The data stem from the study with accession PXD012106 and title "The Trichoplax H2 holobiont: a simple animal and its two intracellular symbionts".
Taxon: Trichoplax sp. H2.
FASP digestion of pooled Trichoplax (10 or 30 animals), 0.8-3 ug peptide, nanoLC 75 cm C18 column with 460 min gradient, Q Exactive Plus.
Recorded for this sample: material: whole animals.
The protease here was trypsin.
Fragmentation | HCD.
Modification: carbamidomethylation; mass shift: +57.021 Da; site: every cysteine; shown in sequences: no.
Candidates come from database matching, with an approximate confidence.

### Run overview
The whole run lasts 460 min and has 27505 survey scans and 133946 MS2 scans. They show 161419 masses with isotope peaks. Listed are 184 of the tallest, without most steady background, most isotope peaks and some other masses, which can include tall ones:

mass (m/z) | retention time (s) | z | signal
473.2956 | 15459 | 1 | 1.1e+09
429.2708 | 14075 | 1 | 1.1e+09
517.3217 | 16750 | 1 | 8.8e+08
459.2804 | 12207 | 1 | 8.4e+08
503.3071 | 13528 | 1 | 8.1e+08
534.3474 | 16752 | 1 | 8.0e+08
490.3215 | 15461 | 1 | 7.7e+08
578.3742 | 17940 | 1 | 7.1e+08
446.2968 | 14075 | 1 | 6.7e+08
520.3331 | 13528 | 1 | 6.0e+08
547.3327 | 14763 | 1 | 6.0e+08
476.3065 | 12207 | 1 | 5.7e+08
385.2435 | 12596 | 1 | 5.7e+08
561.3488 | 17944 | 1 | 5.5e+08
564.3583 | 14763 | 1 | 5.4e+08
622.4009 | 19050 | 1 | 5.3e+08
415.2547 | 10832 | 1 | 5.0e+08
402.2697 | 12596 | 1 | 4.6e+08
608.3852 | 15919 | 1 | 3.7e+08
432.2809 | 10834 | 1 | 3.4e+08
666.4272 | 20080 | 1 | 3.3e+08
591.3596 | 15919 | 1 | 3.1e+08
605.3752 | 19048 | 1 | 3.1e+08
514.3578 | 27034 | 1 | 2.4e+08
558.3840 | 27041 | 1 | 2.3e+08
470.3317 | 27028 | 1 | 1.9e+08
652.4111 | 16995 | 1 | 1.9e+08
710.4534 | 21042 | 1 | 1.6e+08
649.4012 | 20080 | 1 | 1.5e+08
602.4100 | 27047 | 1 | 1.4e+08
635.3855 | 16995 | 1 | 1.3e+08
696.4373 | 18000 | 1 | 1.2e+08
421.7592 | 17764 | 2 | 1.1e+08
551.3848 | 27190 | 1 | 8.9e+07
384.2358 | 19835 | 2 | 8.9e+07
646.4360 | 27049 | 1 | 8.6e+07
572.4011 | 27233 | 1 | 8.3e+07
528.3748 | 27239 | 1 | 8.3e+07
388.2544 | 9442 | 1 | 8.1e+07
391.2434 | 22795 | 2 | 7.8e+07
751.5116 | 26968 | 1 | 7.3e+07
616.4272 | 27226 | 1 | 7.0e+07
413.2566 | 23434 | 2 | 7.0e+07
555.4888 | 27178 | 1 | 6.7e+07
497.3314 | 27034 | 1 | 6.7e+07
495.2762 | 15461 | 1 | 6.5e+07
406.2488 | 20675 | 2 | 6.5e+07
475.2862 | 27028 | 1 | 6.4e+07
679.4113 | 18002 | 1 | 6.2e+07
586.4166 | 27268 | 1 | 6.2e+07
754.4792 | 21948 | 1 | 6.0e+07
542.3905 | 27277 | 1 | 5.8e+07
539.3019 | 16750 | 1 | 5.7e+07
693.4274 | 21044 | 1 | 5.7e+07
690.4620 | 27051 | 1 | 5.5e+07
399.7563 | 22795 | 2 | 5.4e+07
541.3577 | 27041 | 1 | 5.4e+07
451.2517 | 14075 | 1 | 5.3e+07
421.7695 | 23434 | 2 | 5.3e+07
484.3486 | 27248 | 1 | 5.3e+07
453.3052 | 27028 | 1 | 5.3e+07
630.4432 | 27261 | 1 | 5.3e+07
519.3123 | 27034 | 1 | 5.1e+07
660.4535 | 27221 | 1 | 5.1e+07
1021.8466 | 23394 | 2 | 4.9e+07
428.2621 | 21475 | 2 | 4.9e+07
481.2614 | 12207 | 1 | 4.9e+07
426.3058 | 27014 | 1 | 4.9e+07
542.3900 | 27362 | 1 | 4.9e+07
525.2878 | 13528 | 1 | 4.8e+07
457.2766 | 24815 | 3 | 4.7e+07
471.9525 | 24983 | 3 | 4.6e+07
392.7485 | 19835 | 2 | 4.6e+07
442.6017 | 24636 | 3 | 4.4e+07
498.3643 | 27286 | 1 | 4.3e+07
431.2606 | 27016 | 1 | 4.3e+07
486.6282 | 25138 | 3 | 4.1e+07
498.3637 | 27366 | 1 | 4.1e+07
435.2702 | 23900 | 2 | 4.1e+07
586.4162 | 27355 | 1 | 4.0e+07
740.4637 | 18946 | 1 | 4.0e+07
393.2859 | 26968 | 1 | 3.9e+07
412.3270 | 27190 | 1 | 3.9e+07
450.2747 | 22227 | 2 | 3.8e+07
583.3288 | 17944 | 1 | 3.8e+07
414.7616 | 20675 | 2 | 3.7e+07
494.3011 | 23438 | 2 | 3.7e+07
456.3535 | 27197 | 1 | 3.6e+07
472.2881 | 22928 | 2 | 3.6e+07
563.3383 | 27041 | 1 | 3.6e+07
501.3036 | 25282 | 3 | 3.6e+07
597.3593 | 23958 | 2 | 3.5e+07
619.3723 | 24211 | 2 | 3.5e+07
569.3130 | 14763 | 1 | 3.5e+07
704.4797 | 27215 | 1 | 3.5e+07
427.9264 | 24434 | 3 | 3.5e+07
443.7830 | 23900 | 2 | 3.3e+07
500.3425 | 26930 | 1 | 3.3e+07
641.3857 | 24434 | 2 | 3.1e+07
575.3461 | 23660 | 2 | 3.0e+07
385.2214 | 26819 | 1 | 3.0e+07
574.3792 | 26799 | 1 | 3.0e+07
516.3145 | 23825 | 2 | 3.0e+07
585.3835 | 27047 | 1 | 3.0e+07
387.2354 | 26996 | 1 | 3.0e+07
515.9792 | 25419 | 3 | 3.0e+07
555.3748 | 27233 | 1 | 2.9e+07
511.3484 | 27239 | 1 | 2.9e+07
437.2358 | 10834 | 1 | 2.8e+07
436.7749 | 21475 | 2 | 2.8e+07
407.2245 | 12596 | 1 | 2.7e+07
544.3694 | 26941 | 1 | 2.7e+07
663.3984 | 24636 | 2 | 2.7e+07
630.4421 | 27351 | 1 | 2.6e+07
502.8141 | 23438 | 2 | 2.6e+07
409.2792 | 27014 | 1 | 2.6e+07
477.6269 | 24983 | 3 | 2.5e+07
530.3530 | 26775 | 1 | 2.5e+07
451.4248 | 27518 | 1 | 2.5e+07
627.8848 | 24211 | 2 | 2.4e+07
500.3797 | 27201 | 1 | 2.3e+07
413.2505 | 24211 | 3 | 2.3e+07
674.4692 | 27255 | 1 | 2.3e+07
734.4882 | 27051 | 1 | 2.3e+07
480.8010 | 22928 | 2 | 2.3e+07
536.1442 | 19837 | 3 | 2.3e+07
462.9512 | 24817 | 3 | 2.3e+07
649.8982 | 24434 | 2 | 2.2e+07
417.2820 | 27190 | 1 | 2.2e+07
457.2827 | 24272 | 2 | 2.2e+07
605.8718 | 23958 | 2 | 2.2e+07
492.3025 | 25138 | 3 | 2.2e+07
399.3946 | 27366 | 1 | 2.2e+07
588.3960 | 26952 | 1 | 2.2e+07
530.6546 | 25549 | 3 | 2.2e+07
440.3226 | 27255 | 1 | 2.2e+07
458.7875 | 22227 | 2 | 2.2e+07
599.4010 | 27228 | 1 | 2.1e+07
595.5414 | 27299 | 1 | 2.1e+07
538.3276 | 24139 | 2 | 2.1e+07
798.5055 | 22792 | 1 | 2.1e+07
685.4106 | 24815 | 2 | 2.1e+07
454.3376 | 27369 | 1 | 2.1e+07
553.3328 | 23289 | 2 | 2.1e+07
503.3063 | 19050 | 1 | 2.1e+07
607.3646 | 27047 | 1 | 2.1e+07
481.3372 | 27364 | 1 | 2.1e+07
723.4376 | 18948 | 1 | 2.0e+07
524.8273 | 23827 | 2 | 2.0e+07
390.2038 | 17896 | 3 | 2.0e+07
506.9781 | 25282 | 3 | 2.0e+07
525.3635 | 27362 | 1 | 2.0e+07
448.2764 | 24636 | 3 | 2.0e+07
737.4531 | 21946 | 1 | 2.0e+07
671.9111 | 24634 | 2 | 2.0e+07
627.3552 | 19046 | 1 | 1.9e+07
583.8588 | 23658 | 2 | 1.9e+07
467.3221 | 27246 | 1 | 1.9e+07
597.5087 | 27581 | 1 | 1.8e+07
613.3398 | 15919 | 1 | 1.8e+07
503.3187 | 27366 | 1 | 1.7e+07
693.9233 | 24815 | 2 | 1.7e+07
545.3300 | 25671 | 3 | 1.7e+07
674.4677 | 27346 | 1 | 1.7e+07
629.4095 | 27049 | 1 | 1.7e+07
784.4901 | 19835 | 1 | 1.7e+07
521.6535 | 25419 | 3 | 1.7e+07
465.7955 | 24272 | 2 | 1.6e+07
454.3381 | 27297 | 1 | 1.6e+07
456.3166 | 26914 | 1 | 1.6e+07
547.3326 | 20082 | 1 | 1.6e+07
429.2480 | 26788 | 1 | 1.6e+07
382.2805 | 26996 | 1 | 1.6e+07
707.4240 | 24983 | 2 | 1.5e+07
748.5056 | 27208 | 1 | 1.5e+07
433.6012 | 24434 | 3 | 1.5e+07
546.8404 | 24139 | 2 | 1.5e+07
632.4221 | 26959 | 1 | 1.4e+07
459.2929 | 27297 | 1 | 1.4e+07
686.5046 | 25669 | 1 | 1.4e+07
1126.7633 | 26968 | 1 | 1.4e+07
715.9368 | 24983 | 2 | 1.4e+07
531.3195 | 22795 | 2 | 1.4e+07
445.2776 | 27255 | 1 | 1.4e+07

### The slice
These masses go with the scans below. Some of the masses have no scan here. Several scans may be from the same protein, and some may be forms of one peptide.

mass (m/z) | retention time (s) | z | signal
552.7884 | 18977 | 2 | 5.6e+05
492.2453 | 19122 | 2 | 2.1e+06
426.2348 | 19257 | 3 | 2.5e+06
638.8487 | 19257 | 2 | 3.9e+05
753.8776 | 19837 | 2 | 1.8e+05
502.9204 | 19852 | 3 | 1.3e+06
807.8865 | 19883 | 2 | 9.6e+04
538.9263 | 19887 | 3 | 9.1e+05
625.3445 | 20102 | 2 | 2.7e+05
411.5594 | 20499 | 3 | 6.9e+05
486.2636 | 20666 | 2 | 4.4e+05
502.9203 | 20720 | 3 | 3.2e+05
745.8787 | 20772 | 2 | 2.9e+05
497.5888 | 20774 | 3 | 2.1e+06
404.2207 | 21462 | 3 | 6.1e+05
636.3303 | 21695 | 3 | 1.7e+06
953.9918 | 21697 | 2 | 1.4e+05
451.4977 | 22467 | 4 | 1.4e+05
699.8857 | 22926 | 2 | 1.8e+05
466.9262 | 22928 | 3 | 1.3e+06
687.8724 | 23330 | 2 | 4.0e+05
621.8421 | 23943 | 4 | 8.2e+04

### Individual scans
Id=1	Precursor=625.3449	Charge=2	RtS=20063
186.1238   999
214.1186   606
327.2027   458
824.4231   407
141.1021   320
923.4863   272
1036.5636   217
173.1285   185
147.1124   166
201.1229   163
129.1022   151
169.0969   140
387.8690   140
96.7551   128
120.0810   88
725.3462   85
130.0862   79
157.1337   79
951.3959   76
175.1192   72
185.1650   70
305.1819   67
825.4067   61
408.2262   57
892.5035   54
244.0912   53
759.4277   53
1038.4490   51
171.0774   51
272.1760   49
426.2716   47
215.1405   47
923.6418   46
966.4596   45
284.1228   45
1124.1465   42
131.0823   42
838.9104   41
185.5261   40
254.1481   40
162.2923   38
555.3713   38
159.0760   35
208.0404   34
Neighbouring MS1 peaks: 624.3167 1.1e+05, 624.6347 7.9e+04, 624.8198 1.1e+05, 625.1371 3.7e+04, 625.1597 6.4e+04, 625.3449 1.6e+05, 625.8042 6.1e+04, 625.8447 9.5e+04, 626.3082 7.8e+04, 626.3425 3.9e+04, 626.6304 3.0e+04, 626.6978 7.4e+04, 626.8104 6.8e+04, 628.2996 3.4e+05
Assignment: NVLVVTTDNFK
Match confidence: 99%
Source protein: Protein disulfide-isomerase (TRIADDRAFT_52862, B3RMN2, Trichoplax adhaerens)
Assignments:
- 120.0810: imm(F)
- 129.1022: y1-H2O
- 130.0862: y1-NH3
- 147.1124: y1
- 173.1285: internal VT-CO
- 186.1238: a2
- 201.1229: internal VT
- 214.1186: b2
- 327.2027: b3
- 408.2262: y3
- 426.2716: b4
- 725.3462: y6
- 824.4231: y7
- 923.4863: y8
- 1036.5636: y9

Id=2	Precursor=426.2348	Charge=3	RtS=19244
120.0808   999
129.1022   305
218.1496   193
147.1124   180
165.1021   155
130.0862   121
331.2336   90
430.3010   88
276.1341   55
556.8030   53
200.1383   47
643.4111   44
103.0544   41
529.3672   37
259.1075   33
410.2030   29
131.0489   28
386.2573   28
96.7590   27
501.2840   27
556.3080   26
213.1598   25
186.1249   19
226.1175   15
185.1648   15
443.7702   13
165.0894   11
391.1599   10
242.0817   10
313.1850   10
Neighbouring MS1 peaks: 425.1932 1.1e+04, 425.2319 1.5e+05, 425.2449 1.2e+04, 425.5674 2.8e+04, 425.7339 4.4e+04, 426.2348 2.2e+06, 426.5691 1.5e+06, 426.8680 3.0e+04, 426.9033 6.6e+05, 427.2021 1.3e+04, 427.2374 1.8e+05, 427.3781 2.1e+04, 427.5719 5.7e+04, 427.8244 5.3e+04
Assignment: FQDDKNVVIAK
Match confidence: 99%
Source protein: Protein disulfide-isomerase (TRIADDRAFT_52862, B3RMN2, Trichoplax adhaerens)
Assignments:
- 120.0808: imm(F)
- 129.1022: y1-H2O
- 130.0862: y1-NH3
- 147.1124: y1
- 185.1648: internal VI-CO
- 200.1383: y2-H2O
- 213.1598: internal VI
- 218.1496: y2
- 259.1075: b2-NH3
- 276.1341: b2
- 313.1850: internal NVV
- 331.2336: y3
- 386.2573: y7 2+
- 391.1599: b3
- 430.3010: y4
- 443.7702: y8 2+
- 501.2840: y9 2+
- 529.3672: y5
- 556.3080: y10-H2O 2+
- 556.8030: y10-NH3 2+
- 643.4111: y6

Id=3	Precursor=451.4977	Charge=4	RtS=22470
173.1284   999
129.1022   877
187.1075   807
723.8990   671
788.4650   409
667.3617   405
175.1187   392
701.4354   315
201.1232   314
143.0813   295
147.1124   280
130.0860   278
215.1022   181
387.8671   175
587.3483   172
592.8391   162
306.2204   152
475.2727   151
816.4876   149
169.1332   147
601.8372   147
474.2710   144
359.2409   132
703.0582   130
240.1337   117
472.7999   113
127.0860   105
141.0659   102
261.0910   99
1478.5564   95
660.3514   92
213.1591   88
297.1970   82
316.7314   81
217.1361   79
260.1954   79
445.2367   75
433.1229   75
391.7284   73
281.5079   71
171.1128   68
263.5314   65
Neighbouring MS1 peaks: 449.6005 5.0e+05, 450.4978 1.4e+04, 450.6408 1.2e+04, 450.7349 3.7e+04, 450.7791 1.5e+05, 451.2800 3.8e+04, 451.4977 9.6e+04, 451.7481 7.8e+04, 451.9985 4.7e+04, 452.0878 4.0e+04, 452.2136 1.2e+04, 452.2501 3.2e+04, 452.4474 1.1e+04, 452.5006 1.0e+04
Assignment: AADVLMEEKSEIRLAK
Match confidence: 90%
Source protein: Protein disulfide-isomerase (TRIADDRAFT_52862, B3RMN2, Trichoplax adhaerens)
Assignments:
- 129.1022: y1-H2O
- 130.0860: y1-NH3
- 143.0813: b2
- 147.1124: y1
- 201.1232: y2-NH3
- 445.2367: y11 3+
- 472.7999: y8 2+
- 592.8391: y10-H2O 2+
- 601.8372: y10 2+
- 667.3617: y11 2+
- 723.8990: y12 2+
- 816.4876: y7

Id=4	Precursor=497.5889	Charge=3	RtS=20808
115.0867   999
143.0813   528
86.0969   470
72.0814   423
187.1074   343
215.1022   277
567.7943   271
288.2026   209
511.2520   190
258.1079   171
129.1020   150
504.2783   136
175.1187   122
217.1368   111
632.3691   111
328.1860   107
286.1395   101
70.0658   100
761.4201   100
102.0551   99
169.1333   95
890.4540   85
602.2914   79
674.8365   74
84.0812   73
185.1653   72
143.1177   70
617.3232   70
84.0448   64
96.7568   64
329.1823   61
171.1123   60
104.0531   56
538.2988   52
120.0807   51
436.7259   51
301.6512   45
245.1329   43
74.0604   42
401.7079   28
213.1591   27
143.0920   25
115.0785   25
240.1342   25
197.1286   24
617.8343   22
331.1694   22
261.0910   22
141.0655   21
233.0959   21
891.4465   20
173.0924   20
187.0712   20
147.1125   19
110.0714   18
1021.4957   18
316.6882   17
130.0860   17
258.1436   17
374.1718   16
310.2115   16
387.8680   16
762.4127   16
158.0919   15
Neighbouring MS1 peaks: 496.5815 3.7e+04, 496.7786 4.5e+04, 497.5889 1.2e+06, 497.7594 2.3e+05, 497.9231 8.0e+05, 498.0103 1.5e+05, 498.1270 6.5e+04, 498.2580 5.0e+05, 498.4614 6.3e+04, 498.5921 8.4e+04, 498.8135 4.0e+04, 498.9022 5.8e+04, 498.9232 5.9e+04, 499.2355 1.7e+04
Against scan 3, the neutral mass is about 312.22 Da lighter. Recurring here: that scan's b2. Moved by the same mass, divided by the ion's charge: that scan's y7 to 504.2783 (y4 here), y8 2+ to 316.6882 (y5 2+ here), y11 2+ to 511.2520 (y8 2+ here), y12 2+ to 567.7943 (y9 2+ here).
Assignment: AADVLMEEKSEIR
Match confidence: 99%
Source protein: Protein disulfide-isomerase (TRIADDRAFT_52862, B3RMN2, Trichoplax adhaerens)
Assignments:
- 72.0814: imm(V)
- 84.0448: imm(E-H2O)
- 84.0812: imm(K-NH3)
- 86.0969: imm(L/I)
- 102.0551: imm(E)
- 104.0531: imm(M)
- 115.0867: a2
- 143.0813: b2
- 158.0919: y1-NH3
- 175.1187: y1
- 185.1653: internal VL-CO
- 187.0712: internal AD
- 187.1074: internal DV-CO
- 213.1591: internal VL
- 215.1022: internal DV
- 217.1368: internal LM-CO
- 233.0959: internal ME-CO
- 240.1342: internal EK-H2O
- 245.1329: internal LM
- 258.1079: b3
- 258.1436: internal EK
- 261.0910: internal ME
- 286.1395: internal ADV
- 288.2026: y2
- 316.6882: y5 2+
- 328.1860: internal DVL
- 374.1718: internal LME
- 436.7259: y7-H2O 2+
- 504.2783: y4
- 511.2520: y8 2+
- 567.7943: y9 2+
- 602.2914: b11 2+
- 617.3232: y10 2+
- 632.3691: y5
- 674.8365: y11 2+
- 761.4201: y6
- 890.4540: y7
- 1021.4957: y8

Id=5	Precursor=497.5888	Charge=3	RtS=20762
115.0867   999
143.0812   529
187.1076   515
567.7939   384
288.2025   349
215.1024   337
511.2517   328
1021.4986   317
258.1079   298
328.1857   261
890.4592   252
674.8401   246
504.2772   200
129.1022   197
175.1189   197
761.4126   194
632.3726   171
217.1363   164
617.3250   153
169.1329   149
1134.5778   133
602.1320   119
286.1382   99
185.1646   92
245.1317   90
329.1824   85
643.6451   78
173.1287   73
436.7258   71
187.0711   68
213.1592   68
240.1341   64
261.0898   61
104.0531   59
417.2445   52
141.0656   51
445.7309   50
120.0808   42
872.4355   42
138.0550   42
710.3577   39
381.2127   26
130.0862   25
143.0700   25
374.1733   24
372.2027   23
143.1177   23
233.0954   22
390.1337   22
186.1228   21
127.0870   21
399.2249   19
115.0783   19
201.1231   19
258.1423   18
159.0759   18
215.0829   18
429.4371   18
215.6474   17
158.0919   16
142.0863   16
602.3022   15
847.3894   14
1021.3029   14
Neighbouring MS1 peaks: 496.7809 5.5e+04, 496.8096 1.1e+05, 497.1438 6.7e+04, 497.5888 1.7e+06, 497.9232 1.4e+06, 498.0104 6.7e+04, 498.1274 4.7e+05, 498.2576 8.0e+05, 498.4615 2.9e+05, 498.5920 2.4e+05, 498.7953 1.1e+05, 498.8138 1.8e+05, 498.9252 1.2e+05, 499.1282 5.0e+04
Same precursor as scan 4. Recurring here: scan 4's y5, y6, y7, y8, y8 2+, y9 2+, y10 2+ and y11 2+.
Assignment: AADVLMEEKSEIR
Match confidence: 99%
Source protein: Protein disulfide-isomerase (TRIADDRAFT_52862, B3RMN2, Trichoplax adhaerens)
Assignments:
- 104.0531: imm(M)
- 115.0867: a2
- 143.0812: b2
- 158.0919: y1-NH3
- 159.0759: internal AD-CO
- 175.1189: y1
- 185.1646: internal VL-CO
- 187.0711: internal AD
- 187.1076: internal DV-CO
- 213.1592: internal VL
- 215.1024: internal DV
- 217.1363: internal LM-CO
- 233.0954: internal ME-CO
- 240.1341: internal EK-H2O
- 245.1317: internal LM
- 258.1079: b3
- 258.1423: internal EK
- 261.0898: internal ME
- 286.1382: internal ADV
- 288.2025: y2
- 328.1857: internal DVL
- 372.2027: y6-H2O 2+
- 374.1733: internal LME
- 381.2127: y6 2+
- 390.1337: internal MEE
- 399.2249: internal ADVL
- 417.2445: y3
- 436.7258: y7-H2O 2+
- 445.7309: y7 2+
- 504.2772: y4
- 511.2517: y8 2+
- 567.7939: y9 2+
- 617.3250: y10 2+
- 632.3726: y5
- 674.8401: y11 2+
- 710.3577: y12 2+
- 761.4126: y6
- 890.4592: y7
- 1021.4986: y8
- 1134.5778: y9

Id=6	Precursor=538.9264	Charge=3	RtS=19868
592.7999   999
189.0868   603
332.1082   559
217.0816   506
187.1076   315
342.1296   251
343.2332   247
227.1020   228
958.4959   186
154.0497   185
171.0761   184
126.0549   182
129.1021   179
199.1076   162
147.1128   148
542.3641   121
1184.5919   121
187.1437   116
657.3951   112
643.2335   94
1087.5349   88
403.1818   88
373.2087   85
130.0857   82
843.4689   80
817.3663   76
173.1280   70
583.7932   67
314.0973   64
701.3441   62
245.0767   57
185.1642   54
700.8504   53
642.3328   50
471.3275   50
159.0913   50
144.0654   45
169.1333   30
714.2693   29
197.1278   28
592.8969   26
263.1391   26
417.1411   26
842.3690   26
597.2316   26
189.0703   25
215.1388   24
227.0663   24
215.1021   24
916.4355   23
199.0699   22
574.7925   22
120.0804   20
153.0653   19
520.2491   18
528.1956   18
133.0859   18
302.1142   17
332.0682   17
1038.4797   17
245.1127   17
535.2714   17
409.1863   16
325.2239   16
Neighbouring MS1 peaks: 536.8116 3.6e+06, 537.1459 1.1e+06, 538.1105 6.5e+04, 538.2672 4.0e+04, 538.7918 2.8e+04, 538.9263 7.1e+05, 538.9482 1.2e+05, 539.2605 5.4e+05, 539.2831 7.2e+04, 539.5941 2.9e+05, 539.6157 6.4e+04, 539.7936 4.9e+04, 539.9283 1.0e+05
Assignment: SEDVPEDWDAKPVK
Match confidence: 99%
Source protein: Protein disulfide-isomerase (TRIADDRAFT_52862, B3RMN2, Trichoplax adhaerens)
Assignments:
- 129.1021: y1-H2O
- 130.0857: y1-NH3
- 147.1128: y1
- 159.0913: imm(W)
- 169.1333: internal VP-CO
- 187.1076: internal DV-CO
- 189.0868: a2
- 197.1278: internal VP
- 199.0699: b2-H2O
- 199.1076: internal PE-CO
- 215.1021: internal DV
- 217.0816: b2
- 227.0663: internal ED-H2O
- 227.1020: internal PE
- 245.0767: internal ED
- 302.1142: internal DW
- 314.0973: b3-H2O
- 325.2239: y3-H2O
- 332.1082: b3
- 342.1296: internal PED
- 343.2332: y3
- 417.1411: internal DWD
- 471.3275: y4
- 535.2714: y9-H2O 2+
- 542.3641: y5
- 583.7932: y10-H2O 2+
- 592.7999: y10 2+
- 642.3328: y11 2+
- 643.2335: internal PEDWD
- 657.3951: y6
- 714.2693: internal PEDWDA
- 843.4689: y7
- 958.4959: y8
- 1087.5349: y9
- 1184.5919: y10

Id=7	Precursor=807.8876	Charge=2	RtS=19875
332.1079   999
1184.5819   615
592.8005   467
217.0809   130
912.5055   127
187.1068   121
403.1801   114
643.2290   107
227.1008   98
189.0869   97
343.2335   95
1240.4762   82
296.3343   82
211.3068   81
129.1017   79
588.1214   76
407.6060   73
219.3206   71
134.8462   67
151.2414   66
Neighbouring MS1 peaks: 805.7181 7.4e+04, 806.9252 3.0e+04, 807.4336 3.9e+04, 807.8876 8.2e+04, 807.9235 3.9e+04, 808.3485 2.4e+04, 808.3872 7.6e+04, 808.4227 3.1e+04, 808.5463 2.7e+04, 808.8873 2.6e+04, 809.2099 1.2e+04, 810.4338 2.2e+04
Same neutral mass as scan 6, in a different charge state and at about the same time. The peaks in common include scan 6's b2, b3, y3, y10 and y10 2+.
Assignment: SEDVPEDWDAKPVK
Match confidence: 90%
Source protein: Protein disulfide-isomerase (TRIADDRAFT_52862, B3RMN2, Trichoplax adhaerens)
Assignments:
- 129.1017: y1-H2O
- 189.0869: a2
- 217.0809: b2
- 227.1008: internal PE
- 332.1079: b3
- 343.2335: y3
- 592.8005: y10 2+
- 1184.5819: y10

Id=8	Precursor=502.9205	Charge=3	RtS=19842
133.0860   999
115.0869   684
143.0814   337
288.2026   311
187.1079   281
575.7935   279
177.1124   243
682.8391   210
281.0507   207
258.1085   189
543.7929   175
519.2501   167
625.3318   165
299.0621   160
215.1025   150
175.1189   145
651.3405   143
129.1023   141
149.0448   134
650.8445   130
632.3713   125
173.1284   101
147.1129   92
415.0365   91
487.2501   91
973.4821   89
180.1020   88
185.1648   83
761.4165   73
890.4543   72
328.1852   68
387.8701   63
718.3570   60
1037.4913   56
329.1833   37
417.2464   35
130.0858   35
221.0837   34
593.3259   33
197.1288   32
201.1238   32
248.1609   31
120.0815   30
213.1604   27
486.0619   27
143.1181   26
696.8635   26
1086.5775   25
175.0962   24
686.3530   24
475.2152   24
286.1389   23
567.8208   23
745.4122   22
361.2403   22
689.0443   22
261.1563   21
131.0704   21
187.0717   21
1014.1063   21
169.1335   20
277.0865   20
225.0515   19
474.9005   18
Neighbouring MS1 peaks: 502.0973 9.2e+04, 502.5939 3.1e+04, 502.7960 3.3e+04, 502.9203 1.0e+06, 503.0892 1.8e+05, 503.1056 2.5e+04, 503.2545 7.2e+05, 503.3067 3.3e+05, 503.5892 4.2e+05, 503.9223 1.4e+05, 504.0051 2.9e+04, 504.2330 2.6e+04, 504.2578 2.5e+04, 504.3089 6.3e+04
Relative to scan 4, this peptide measures about 15.99 Da heavier. The peaks in common include scan 4's b2, b3, y1, y2, y5, y6 and y7. Shifted by that mass, divided by the ion's charge: scan 4's y8 to 1037.4913, y8 2+ to 519.2501, y9 2+ to 575.7935, y10 2+ to 625.3318, y11 2+ to 682.8391.
Assignment: AADVLM[Oxidation]EEKSEIR
Match confidence: 99%
Source protein: Protein disulfide-isomerase (TRIADDRAFT_52862, B3RMN2, Trichoplax adhaerens)
Assignments:
- 115.0869: a2
- 143.0814: b2
- 175.1189: y1
- 185.1648: internal VL-CO
- 187.0717: internal AD
- 187.1079: internal DV-CO
- 213.1604: internal VL
- 215.1025: internal DV
- 258.1085: b3
- 277.0865: internal M[Oxidation]E
- 286.1389: internal ADV
- 288.2026: y2
- 328.1852: internal DVL
- 417.2464: y3
- 487.2501: y4-NH3
- 519.2501: y8 2+
- 543.7929: y9-CH4SO 2+
- 575.7935: y9 2+
- 593.3259: y10-CH4SO 2+
- 625.3318: y10 2+
- 632.3713: y5
- 650.8445: y11-CH4SO 2+
- 651.3405: y11-CH4SO 2+ isotope
- 682.8391: y11 2+
- 718.3570: y12 2+
- 761.4165: y6
- 890.4543: y7
- 1037.4913: y8
- 1086.5775: y9-CH4SO

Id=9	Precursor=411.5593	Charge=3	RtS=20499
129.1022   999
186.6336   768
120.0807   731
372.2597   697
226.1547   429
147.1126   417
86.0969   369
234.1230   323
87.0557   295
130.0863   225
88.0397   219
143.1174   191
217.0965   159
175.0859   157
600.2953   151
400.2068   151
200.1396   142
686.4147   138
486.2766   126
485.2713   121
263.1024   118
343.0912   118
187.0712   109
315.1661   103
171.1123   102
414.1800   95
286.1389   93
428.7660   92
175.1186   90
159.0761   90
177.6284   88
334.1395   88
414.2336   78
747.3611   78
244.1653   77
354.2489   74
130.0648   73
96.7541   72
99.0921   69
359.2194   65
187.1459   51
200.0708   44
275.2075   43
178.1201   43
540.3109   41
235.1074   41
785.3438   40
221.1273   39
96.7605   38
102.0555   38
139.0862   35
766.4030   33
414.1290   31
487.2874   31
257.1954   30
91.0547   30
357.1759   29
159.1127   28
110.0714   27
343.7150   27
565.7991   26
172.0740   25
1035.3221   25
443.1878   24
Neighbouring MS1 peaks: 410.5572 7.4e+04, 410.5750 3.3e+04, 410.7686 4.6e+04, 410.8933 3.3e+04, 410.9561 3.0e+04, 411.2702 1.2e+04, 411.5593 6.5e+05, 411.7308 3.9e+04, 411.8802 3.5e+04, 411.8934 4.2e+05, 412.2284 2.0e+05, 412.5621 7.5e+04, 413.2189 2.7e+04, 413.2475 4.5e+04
Assignment: NFDAVAKDPKK
Match confidence: 98%
Source protein: Protein disulfide-isomerase (TRIADDRAFT_52862, B3RMN2, Trichoplax adhaerens)
Assignments:
- 87.0557: a1
- 88.0397: imm(D)
- 120.0807: imm(F)
- 129.1022: y1-H2O
- 130.0863: y1-NH3
- 143.1174: internal AV-CO
- 147.1126: y1
- 159.0761: internal DA-CO
- 171.1123: internal AV
- 178.1201: y3-NH3 2+
- 186.6336: y3 2+
- 187.0712: internal DA
- 200.1396: internal AK
- 226.1547: internal PK
- 234.1230: a2
- 235.1074: internal FD-CO
- 257.1954: y2-H2O
- 263.1024: internal FD
- 275.2075: y2
- 286.1389: internal DAV
- 315.1661: internal AKD
- 334.1395: internal FDA
- 343.7150: y6 2+
- 354.2489: y3-H2O
- 357.1759: internal DAVA
- 372.2597: y3
- 414.2336: internal VAKD
- 428.7660: y8 2+
- 486.2766: y9 2+
- 487.2874: y4
- 686.4147: y6

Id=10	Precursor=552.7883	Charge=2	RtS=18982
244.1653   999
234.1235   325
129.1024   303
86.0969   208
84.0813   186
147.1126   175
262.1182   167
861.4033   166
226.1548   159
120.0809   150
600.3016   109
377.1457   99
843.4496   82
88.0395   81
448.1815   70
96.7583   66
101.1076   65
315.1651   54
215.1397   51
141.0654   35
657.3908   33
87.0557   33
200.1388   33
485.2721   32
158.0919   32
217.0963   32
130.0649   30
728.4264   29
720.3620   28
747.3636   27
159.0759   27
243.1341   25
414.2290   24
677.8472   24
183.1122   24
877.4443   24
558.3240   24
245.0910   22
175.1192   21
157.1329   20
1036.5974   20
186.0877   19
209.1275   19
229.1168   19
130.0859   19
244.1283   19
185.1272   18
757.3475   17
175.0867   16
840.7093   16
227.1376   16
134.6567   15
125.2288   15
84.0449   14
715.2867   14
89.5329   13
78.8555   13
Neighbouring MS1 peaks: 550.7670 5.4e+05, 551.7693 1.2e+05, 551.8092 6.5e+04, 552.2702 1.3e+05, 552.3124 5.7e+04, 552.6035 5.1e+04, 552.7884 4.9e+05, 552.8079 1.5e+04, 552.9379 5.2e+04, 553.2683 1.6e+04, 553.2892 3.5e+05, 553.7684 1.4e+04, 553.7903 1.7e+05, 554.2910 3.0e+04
Against scan 9, the neutral mass is about 128.09 Da lighter. Recurring here: scan 9's y1. Shifted by that mass: scan 9's y3 to 244.1653 (y2 here), y6 to 558.3240 (y5 here).
Assignment: NFDAVAKDPK
Match confidence: 99%
Source protein: Protein disulfide-isomerase (TRIADDRAFT_52862, B3RMN2, Trichoplax adhaerens)
Assignments:
- 84.0813: imm(K-NH3)
- 87.0557: a1
- 88.0395: imm(D)
- 101.1076: imm(K)
- 120.0809: imm(F)
- 129.1024: y1-H2O
- 130.0859: y1-NH3
- 147.1126: y1
- 200.1388: internal AK
- 226.1548: y2-H2O
- 227.1376: y2-NH3
- 234.1235: a2
- 244.1283: internal KD
- 244.1653: y2
- 245.0910: b2-NH3
- 262.1182: b2
- 315.1651: internal AKD
- 377.1457: b3
- 448.1815: b4
- 558.3240: y5
- 657.3908: y6
- 728.4264: y7
- 843.4496: y8
- 861.4033: b8

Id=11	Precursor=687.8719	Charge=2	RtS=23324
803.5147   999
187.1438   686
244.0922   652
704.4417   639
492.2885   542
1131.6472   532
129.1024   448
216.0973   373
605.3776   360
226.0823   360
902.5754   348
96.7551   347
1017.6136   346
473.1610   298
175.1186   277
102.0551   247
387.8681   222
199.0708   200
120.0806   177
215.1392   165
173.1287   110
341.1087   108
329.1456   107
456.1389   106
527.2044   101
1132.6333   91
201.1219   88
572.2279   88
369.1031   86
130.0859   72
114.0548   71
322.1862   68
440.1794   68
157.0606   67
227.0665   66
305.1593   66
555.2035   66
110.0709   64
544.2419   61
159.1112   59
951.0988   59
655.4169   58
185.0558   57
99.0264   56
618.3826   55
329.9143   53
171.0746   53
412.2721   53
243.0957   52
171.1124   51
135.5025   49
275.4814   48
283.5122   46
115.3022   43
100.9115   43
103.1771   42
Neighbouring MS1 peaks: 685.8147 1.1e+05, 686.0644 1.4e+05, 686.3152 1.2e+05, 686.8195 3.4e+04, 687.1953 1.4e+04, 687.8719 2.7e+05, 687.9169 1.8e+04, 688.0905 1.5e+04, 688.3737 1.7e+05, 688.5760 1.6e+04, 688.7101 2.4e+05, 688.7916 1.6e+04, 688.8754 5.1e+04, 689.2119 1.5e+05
Assignment: NENDVVVLGLFR
Match confidence: 99%
Source protein: Protein disulfide-isomerase (TRIADDRAFT_52862, B3RMN2, Trichoplax adhaerens)
Assignments:
- 102.0551: imm(E)
- 120.0806: imm(F)
- 171.1124: internal LG
- 175.1186: y1
- 216.0973: a2
- 226.0823: b2-H2O
- 227.0665: b2-NH3
- 244.0922: b2
- 305.1593: y2-NH3
- 322.1862: y2
- 329.1456: internal NDV
- 341.1087: b3-NH3
- 456.1389: b4-NH3
- 473.1610: b4
- 492.2885: y4
- 555.2035: b5-NH3
- 572.2279: b5
- 605.3776: y5
- 704.4417: y6
- 803.5147: y7
- 902.5754: y8
- 1017.6136: y9
- 1131.6472: y10

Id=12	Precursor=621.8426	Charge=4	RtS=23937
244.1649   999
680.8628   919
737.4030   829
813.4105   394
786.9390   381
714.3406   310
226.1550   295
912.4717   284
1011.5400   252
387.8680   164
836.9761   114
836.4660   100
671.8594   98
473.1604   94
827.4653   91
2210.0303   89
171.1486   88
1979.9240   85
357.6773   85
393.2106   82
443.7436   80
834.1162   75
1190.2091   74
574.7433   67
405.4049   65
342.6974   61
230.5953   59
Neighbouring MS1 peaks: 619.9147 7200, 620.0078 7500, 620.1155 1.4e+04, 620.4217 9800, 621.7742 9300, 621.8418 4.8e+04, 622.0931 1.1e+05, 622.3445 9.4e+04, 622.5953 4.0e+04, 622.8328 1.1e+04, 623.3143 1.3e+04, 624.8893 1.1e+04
Assignment: LKNENDVVVLGLFRDLDQATPK
Match confidence: 90%
Source protein: Protein disulfide-isomerase (TRIADDRAFT_52862, B3RMN2, Trichoplax adhaerens)
Assignments:
- 226.1550: y2-H2O
- 244.1649: y2
- 357.6773: b6 2+
- 473.1604: internal NEND
- 671.8594: y12-H2O 2+
- 680.8628: y12 2+
- 714.3406: b6
- 737.4030: y13 2+
- 786.9390: y14 2+
- 813.4105: b7
- 827.4653: y15-H2O 2+
- 836.4660: y15 2+
- 912.4717: b8
- 1011.5400: b9

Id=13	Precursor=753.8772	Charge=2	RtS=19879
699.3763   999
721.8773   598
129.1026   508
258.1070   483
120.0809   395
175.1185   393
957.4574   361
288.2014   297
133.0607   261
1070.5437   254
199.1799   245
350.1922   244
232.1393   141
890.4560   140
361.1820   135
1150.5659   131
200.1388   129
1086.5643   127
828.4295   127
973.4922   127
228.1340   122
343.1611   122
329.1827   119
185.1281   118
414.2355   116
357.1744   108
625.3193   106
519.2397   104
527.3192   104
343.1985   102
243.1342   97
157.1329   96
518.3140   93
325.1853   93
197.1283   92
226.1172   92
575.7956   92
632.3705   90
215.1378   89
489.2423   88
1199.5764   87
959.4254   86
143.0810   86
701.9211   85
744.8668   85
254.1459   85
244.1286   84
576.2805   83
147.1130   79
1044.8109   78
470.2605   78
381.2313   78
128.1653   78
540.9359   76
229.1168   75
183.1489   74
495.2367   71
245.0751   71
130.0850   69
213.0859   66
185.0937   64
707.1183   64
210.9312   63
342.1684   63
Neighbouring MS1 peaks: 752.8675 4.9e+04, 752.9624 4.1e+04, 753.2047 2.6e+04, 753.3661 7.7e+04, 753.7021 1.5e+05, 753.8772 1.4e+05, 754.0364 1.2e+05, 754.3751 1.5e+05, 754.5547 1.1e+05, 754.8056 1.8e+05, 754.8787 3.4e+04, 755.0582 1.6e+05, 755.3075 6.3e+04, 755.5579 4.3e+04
Same neutral mass as scan 8, in a different charge state. The peaks in common include scan 8's b2, b3, y1, y2, y5, y7, y9 2+ and y10 2+.
Assignment: AADVLM[Oxidation]EEKSEIR
Match confidence: 99%
Source protein: Protein disulfide-isomerase (TRIADDRAFT_52862, B3RMN2, Trichoplax adhaerens)
Assignments:
- 143.0810: b2
- 175.1185: y1
- 258.1070: b3
- 288.2014: y2
- 329.1827: a4
- 357.1744: b4
- 470.2605: b5
- 575.7956: y9 2+
- 625.3193: y10 2+
- 632.3705: y5
- 721.8773: p-CH4SO 2+
- 744.8668: p-H2O 2+
- 890.4560: y7
- 973.4922: y8-CH4SO
- 1150.5659: y9

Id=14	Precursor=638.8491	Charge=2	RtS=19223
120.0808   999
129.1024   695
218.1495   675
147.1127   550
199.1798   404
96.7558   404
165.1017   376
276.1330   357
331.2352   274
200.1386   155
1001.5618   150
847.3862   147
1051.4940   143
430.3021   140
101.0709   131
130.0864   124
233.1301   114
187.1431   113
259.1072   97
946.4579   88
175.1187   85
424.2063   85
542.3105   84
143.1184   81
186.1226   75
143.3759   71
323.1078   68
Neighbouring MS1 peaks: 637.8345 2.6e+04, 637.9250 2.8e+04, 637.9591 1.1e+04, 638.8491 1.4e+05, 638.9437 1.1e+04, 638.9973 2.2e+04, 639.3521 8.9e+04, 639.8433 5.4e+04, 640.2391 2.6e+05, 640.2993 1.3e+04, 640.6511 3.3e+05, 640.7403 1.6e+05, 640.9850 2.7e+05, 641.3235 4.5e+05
Same neutral mass as scan 2, at another charge and at about the same time. The peaks in common include that scan's b2, y1, y2, y3 and y4.
Assignment: FQDDKNVVIAK
Match confidence: 99%
Source protein: Protein disulfide-isomerase (TRIADDRAFT_52862, B3RMN2, Trichoplax adhaerens)
Assignments:
- 101.0709: imm(Q)
- 120.0808: imm(F)
- 129.1024: y1-H2O
- 130.0864: y1-NH3
- 147.1127: y1
- 200.1386: y2-H2O
- 218.1495: y2
- 259.1072: b2-NH3
- 276.1330: b2
- 331.2352: y3
- 424.2063: b7 2+
- 430.3021: y4
- 847.3862: b7
- 946.4579: b8
- 1001.5618: y9

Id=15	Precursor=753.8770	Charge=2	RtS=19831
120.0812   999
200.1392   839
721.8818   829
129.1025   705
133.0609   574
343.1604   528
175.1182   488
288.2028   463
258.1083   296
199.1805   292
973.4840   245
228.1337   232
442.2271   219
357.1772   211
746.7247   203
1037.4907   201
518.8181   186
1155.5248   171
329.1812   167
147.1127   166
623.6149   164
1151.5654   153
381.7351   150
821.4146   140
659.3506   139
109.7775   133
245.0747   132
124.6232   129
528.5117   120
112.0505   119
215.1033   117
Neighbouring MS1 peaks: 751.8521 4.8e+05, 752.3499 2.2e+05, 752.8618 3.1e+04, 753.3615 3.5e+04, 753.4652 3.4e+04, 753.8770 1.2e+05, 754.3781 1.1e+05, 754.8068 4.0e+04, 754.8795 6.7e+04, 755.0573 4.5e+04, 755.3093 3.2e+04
The same neutral mass as scan 8, in a different charge state and at about the same time. Shared peaks include scan 8's b3, y1, y2 and y8.
Assignment: AADVLM[Oxidation]EEKSEIR
Match confidence: 90%
Source protein: Protein disulfide-isomerase (TRIADDRAFT_52862, B3RMN2, Trichoplax adhaerens)
Assignments:
- 175.1182: y1
- 258.1083: b3
- 288.2028: y2
- 329.1812: a4
- 357.1772: b4
- 721.8818: p-CH4SO 2+
- 1037.4907: y8

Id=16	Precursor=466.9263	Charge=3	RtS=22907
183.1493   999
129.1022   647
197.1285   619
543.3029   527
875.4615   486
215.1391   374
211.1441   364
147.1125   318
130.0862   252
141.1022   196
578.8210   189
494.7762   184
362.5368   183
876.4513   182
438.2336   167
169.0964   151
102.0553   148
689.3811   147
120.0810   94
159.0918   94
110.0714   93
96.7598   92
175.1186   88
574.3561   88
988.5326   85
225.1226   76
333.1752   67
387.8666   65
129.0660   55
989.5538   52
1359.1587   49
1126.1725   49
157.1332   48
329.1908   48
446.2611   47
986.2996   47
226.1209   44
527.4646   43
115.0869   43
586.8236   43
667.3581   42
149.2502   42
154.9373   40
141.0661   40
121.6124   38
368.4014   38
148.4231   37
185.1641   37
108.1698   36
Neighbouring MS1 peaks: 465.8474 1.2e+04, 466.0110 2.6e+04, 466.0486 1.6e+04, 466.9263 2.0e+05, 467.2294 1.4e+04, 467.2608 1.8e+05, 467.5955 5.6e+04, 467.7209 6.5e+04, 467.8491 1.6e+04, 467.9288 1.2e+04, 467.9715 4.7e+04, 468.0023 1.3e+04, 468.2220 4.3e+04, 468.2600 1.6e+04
Assignment: ELAPIWDKLGEK
Match confidence: 99%
Source protein: Protein disulfide-isomerase (TRIADDRAFT_52862, B3RMN2, Trichoplax adhaerens)
Assignments:
- 102.0553: a1
- 129.1022: y1-H2O
- 130.0862: y1-NH3
- 141.1022: internal AP-CO
- 147.1125: y1
- 159.0918: imm(W)
- 169.0964: internal AP
- 183.1493: internal PI-CO
- 211.1441: internal PI
- 215.1391: a2
- 225.1226: b2-H2O
- 333.1752: y3
- 362.5368: y9 3+
- 438.2336: y7 2+
- 446.2611: y4
- 494.7762: y8 2+
- 543.3029: y9 2+
- 574.3561: y5
- 578.8210: y10 2+
- 689.3811: y6
- 875.4615: y7

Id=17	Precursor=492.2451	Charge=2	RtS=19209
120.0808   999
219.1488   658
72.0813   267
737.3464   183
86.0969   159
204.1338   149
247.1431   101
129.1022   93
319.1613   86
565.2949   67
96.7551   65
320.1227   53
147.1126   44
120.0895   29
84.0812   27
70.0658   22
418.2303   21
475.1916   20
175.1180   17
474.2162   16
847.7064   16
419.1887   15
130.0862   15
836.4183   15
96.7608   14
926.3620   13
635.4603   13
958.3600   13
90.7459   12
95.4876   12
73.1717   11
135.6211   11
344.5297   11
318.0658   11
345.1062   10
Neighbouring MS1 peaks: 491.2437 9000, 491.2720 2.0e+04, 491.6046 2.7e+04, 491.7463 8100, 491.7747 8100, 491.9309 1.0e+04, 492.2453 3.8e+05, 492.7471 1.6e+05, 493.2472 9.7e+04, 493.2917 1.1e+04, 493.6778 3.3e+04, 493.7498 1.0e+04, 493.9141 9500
Assignment: FVGDFVDGK
Match confidence: 99%
Source protein: Protein disulfide-isomerase (TRIADDRAFT_52862, B3RMN2, Trichoplax adhaerens)
Assignments:
- 72.0813: imm(V)
- 84.0812: imm(K-NH3)
- 120.0808: imm(F)
- 129.1022: y1-H2O
- 130.0862: y1-NH3
- 147.1126: y1
- 204.1338: y2
- 219.1488: a2
- 247.1431: b2
- 319.1613: y3
- 320.1227: internal GDF
- 418.2303: y4
- 419.1887: b4
- 565.2949: y5
- 737.3464: y7
- 836.4183: y8

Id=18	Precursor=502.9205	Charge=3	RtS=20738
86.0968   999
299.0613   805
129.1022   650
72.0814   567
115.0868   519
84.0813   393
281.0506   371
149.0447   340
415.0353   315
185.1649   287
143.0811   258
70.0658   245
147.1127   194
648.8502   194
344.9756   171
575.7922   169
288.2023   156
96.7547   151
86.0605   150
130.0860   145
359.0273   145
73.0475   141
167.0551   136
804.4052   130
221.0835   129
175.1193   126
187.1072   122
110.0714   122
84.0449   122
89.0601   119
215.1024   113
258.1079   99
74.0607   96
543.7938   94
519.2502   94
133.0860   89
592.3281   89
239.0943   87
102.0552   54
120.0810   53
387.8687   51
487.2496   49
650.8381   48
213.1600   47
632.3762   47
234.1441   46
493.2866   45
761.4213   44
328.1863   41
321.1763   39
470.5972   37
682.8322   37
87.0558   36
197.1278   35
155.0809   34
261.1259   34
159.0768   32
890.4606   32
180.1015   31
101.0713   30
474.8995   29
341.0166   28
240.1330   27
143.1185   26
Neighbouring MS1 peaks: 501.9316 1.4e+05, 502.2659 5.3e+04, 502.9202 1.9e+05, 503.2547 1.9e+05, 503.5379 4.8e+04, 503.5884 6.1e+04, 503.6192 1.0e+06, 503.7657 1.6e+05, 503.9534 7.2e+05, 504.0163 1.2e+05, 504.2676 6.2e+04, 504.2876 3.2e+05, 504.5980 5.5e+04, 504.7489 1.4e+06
The same precursor as scan 8, but 15 min later. Shared peaks include scan 8's y1, y2, y5, y6, y7, y8 2+, y9 2+ and y11 2+.
Assignment: AADVLM[Oxidation]EEKSEIR
Match confidence: 99%
Source protein: Protein disulfide-isomerase (TRIADDRAFT_52862, B3RMN2, Trichoplax adhaerens)
Assignments:
- 72.0814: imm(V)
- 84.0449: imm(E-H2O)
- 84.0813: imm(K-NH3)
- 86.0968: imm(L/I)
- 102.0552: imm(E)
- 115.0868: a2
- 143.0811: b2
- 175.1193: y1
- 258.1079: b3
- 288.2023: y2
- 328.1863: internal DVL
- 487.2496: y4-NH3
- 519.2502: y8 2+
- 543.7938: y9-CH4SO 2+
- 575.7922: y9 2+
- 632.3762: y5
- 650.8381: y11-CH4SO 2+
- 682.8322: y11 2+
- 761.4213: y6
- 890.4606: y7

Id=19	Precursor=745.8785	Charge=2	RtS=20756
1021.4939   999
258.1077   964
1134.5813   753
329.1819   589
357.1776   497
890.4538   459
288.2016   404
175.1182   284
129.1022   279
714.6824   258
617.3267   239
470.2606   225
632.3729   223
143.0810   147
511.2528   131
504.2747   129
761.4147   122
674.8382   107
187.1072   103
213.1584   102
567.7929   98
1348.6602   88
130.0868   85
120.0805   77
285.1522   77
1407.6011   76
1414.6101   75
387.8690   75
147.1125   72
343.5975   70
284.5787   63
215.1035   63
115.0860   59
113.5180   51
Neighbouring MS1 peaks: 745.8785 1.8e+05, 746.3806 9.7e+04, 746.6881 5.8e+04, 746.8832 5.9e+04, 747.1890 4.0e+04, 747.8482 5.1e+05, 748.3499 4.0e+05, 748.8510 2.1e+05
The same neutral mass as scan 5, at another charge and at about the same time. The peaks in common include scan 5's y6, y7, y8, y8 2+, y9, y9 2+, y10 2+ and y11 2+.
Assignment: AADVLMEEKSEIR
Match confidence: 99%
Source protein: Protein disulfide-isomerase (TRIADDRAFT_52862, B3RMN2, Trichoplax adhaerens)
Assignments:
- 115.0860: a2
- 143.0810: b2
- 175.1182: y1
- 187.1072: internal DV-CO
- 213.1584: internal VL
- 215.1035: internal DV
- 258.1077: b3
- 288.2016: y2
- 329.1819: a4
- 357.1776: b4
- 470.2606: b5
- 504.2747: y4
- 511.2528: y8 2+
- 567.7929: y9 2+
- 617.3267: y10 2+
- 632.3729: y5
- 674.8382: y11 2+
- 761.4147: y6
- 890.4538: y7
- 1021.4939: y8
- 1134.5813: y9
- 1348.6602: y11

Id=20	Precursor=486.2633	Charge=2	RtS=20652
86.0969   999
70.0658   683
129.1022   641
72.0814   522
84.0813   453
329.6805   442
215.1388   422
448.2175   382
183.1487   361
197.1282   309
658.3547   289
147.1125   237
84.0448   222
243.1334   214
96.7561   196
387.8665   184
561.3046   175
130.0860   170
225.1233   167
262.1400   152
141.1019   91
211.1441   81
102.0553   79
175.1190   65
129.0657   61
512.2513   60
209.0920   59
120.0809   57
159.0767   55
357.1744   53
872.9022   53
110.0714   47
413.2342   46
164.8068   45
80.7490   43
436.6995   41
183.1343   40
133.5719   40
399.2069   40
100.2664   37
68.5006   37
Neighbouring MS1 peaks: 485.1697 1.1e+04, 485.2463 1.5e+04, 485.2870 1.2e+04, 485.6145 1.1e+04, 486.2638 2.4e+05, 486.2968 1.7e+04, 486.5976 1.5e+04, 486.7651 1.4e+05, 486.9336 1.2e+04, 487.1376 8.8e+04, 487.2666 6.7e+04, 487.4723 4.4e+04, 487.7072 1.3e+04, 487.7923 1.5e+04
Relative to scan 16, this peptide measures about 427.25 Da lighter. The peaks in common include that scan's y1. Shifted by that mass, divided by the ion's charge: scan 16's y6 to 262.1400 (y2 here), y7 to 448.2175 (y3 here), y9 2+ to 329.6805 (y5 2+ here).
Assignment: ELAPIWDK
Match confidence: 99%
Source protein: Protein disulfide-isomerase (TRIADDRAFT_52862, B3RMN2, Trichoplax adhaerens)
Assignments:
- 70.0658: imm(P)
- 84.0448: imm(E-H2O)
- 84.0813: imm(K-NH3)
- 86.0969: imm(L/I)
- 102.0553: a1
- 129.1022: y1-H2O
- 130.0860: y1-NH3
- 147.1125: y1
- 183.1487: internal PI-CO
- 211.1441: internal PI
- 215.1388: a2
- 225.1233: b2-H2O
- 243.1334: b2
- 262.1400: y2
- 329.6805: y5 2+
- 448.2175: y3
- 512.2513: internal PIWD
- 561.3046: y4
- 658.3547: y5

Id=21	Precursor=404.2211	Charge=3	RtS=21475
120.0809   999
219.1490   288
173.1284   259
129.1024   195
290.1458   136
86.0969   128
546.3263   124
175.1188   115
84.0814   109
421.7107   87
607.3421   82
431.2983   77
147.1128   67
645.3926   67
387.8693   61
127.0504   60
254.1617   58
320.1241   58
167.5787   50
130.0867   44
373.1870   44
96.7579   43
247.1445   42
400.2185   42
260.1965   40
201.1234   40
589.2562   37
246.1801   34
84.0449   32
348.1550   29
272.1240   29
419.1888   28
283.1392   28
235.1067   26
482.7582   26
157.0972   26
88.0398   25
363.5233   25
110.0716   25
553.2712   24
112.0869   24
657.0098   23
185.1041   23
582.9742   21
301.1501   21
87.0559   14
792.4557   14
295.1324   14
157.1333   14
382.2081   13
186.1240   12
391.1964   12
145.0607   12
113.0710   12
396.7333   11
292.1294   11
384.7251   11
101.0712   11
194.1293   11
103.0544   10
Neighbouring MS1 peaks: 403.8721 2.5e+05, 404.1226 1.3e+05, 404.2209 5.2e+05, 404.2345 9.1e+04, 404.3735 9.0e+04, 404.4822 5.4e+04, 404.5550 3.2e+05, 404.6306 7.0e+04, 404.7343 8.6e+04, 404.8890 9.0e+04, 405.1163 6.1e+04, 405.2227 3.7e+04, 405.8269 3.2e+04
Against scan 17, the neutral mass is about 227.17 Da heavier. The peaks in common include that scan's b2, b4 and y1. Shifted by that mass: scan 17's y2 to 431.2983 (y4 here), y3 to 546.3263 (y5 here), y4 to 645.3926 (y6 here), y5 to 792.4557 (y7 here).
Assignment: FVGDFVDGKVK
Match confidence: 99%
Source protein: Protein disulfide-isomerase (TRIADDRAFT_52862, B3RMN2, Trichoplax adhaerens)
Assignments:
- 84.0814: imm(K-NH3)
- 88.0398: imm(D)
- 120.0809: imm(F)
- 129.1024: y1-H2O
- 130.0867: y1-NH3
- 147.1128: y1
- 157.0972: internal VG
- 186.1240: internal GK
- 219.1490: a2
- 246.1801: y2
- 247.1445: b2
- 272.1240: internal VGD
- 301.1501: internal DGK
- 320.1241: internal GDF
- 391.1964: a4
- 396.7333: y7 2+
- 400.2185: internal VDGK
- 419.1888: b4
- 431.2983: y4
- 482.7582: y9 2+
- 546.3263: y5
- 645.3926: y6
- 792.4557: y7

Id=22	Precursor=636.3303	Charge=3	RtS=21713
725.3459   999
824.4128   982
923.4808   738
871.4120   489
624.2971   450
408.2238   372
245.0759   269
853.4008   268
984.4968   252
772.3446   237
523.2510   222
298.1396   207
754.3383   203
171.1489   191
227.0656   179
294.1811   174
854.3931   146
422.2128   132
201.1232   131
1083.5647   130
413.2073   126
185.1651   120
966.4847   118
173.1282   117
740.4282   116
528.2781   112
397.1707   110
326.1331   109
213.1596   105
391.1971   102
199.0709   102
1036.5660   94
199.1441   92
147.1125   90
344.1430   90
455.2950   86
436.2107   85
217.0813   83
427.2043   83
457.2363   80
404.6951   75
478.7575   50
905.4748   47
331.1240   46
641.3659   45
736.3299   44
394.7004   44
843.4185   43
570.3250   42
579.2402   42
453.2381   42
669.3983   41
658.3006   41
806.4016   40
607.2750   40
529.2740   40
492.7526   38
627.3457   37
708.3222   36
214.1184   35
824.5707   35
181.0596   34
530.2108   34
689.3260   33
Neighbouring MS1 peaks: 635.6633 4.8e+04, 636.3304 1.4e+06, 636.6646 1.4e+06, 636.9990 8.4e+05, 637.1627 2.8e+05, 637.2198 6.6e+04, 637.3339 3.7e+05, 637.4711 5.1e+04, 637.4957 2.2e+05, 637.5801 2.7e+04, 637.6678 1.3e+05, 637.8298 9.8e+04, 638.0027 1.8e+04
Relative to scan 1, this peptide measures about 657.29 Da heavier. Recurring here: that scan's y1, y3, y6, y7, y8 and y9. Moved by the same mass: that scan's b2 to 871.4120 (b8 here), b3 to 984.4968 (b9 here), b4 to 1083.5647 (b10 here).
Assignment: EDVADKNVLVVTTDNFK
Match confidence: 99%
Source protein: Protein disulfide-isomerase (TRIADDRAFT_52862, B3RMN2, Trichoplax adhaerens)
Assignments:
- 147.1125: y1
- 171.1489: internal VV-CO
- 173.1282: internal VT-CO
- 185.1651: internal VL-CO
- 199.1441: internal VV
- 201.1232: internal VT
- 213.1596: internal VL
- 214.1184: internal NV
- 217.0813: a2
- 227.0656: b2-H2O
- 245.0759: b2
- 294.1811: y2
- 326.1331: b3-H2O
- 331.1240: internal TDN
- 344.1430: b3
- 391.1971: y3-NH3
- 397.1707: b4-H2O
- 408.2238: y3
- 427.2043: b8-H2O 2+
- 436.2107: b8 2+
- 453.2381: y8-H2O 2+
- 455.2950: internal KNVL
- 457.2363: internal DKNV
- 492.7526: b9 2+
- 523.2510: y4
- 530.2108: b5
- 607.2750: y5-NH3
- 624.2971: y5
- 658.3006: b6
- 708.3222: y6-NH3
- 725.3459: y6
- 754.3383: b7-H2O
- 772.3446: b7
- 806.4016: y7-H2O
- 824.4128: y7
- 843.4185: a8
- 853.4008: b8-H2O
- 854.3931: b8-NH3
- 871.4120: b8
- 905.4748: y8-H2O
- 923.4808: y8
- 966.4847: b9-H2O
- 984.4968: b9
- 1036.5660: y9
- 1083.5647: b10

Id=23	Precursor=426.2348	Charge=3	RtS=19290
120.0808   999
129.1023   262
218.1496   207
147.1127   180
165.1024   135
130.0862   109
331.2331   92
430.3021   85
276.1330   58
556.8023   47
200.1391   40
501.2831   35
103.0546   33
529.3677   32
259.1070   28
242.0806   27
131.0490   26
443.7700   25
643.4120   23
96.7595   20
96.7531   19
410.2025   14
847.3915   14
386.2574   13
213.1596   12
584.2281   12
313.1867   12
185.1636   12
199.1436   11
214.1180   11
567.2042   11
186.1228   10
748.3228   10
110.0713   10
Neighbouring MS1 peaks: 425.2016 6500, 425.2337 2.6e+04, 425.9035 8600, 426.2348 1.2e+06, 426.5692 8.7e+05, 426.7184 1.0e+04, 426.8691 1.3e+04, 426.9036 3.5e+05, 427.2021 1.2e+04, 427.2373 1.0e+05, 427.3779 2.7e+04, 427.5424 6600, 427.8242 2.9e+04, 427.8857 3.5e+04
Same precursor as scan 2. The peaks in common include that scan's y2, y3, y4, y5, y6, y7 2+, y8 2+ and y9 2+.
Assignment: FQDDKNVVIAK
Match confidence: 99%
Source protein: Protein disulfide-isomerase (TRIADDRAFT_52862, B3RMN2, Trichoplax adhaerens)
Assignments:
- 120.0808: imm(F)
- 129.1023: y1-H2O
- 130.0862: y1-NH3
- 147.1127: y1
- 185.1636: internal VI-CO
- 186.1228: internal NV-CO
- 199.1436: internal VV
- 200.1391: y2-H2O
- 213.1596: internal VI
- 214.1180: internal NV
- 218.1496: y2
- 259.1070: b2-NH3
- 276.1330: b2
- 313.1867: internal NVV
- 331.2331: y3
- 386.2574: y7 2+
- 430.3021: y4
- 443.7700: y8 2+
- 501.2831: y9 2+
- 529.3677: y5
- 556.8023: y10-NH3 2+
- 643.4120: y6
- 748.3228: b6
- 847.3915: b7

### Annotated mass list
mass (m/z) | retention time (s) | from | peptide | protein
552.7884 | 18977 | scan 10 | NFDAVAKDPK | Protein disulfide-isomerase (B3RMN2)
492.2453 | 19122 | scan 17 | FVGDFVDGK | Protein disulfide-isomerase (B3RMN2)
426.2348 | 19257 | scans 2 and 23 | FQDDKNVVIAK | Protein disulfide-isomerase (B3RMN2)
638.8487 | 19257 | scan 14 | FQDDKNVVIAK | Protein disulfide-isomerase (B3RMN2)
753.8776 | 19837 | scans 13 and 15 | AADVLM[Oxidation]EEKSEIR | Protein disulfide-isomerase (B3RMN2)
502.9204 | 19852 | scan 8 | AADVLM[Oxidation]EEKSEIR | Protein disulfide-isomerase (B3RMN2)
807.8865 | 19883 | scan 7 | SEDVPEDWDAKPVK | Protein disulfide-isomerase (B3RMN2)
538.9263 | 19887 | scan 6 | SEDVPEDWDAKPVK | Protein disulfide-isomerase (B3RMN2)
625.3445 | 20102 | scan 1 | NVLVVTTDNFK | Protein disulfide-isomerase (B3RMN2)
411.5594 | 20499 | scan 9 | NFDAVAKDPKK | Protein disulfide-isomerase (B3RMN2)
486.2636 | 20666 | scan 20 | ELAPIWDK | Protein disulfide-isomerase (B3RMN2)
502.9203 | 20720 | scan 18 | AADVLM[Oxidation]EEKSEIR | Protein disulfide-isomerase (B3RMN2)
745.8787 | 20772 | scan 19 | AADVLMEEKSEIR | Protein disulfide-isomerase (B3RMN2)
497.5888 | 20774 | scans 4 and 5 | AADVLMEEKSEIR | Protein disulfide-isomerase (B3RMN2)
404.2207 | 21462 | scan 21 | FVGDFVDGKVK | Protein disulfide-isomerase (B3RMN2)
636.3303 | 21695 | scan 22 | EDVADKNVLVVTTDNFK | Protein disulfide-isomerase (B3RMN2)
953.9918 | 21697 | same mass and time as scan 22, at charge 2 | EDVADKNVLVVTTDNFK | Protein disulfide-isomerase (B3RMN2)
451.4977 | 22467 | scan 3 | AADVLMEEKSEIRLAK | Protein disulfide-isomerase (B3RMN2)
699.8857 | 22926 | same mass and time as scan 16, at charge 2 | ELAPIWDKLGEK | Protein disulfide-isomerase (B3RMN2)
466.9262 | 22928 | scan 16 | ELAPIWDKLGEK | Protein disulfide-isomerase (B3RMN2)
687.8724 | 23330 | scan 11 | NENDVVVLGLFR | Protein disulfide-isomerase (B3RMN2)
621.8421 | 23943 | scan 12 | LKNENDVVVLGLFRDLDQATPK | Protein disulfide-isomerase (B3RMN2)

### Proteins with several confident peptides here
- Scans 1, 2, 3, 4, 5, 6, 7, 8, 9, 10, 11, 12, 13, 14, 15, 16, 17, 18, 19, 20, 21, 22 and 23: 14 peptides of Protein disulfide-isomerase (TRIADDRAFT_52862, B3RMN2, Trichoplax adhaerens). These scans cover residues 3-19, 50-65, 130-151, 324-334, 339-352, 358-368 and 384-406 of its 491 residues.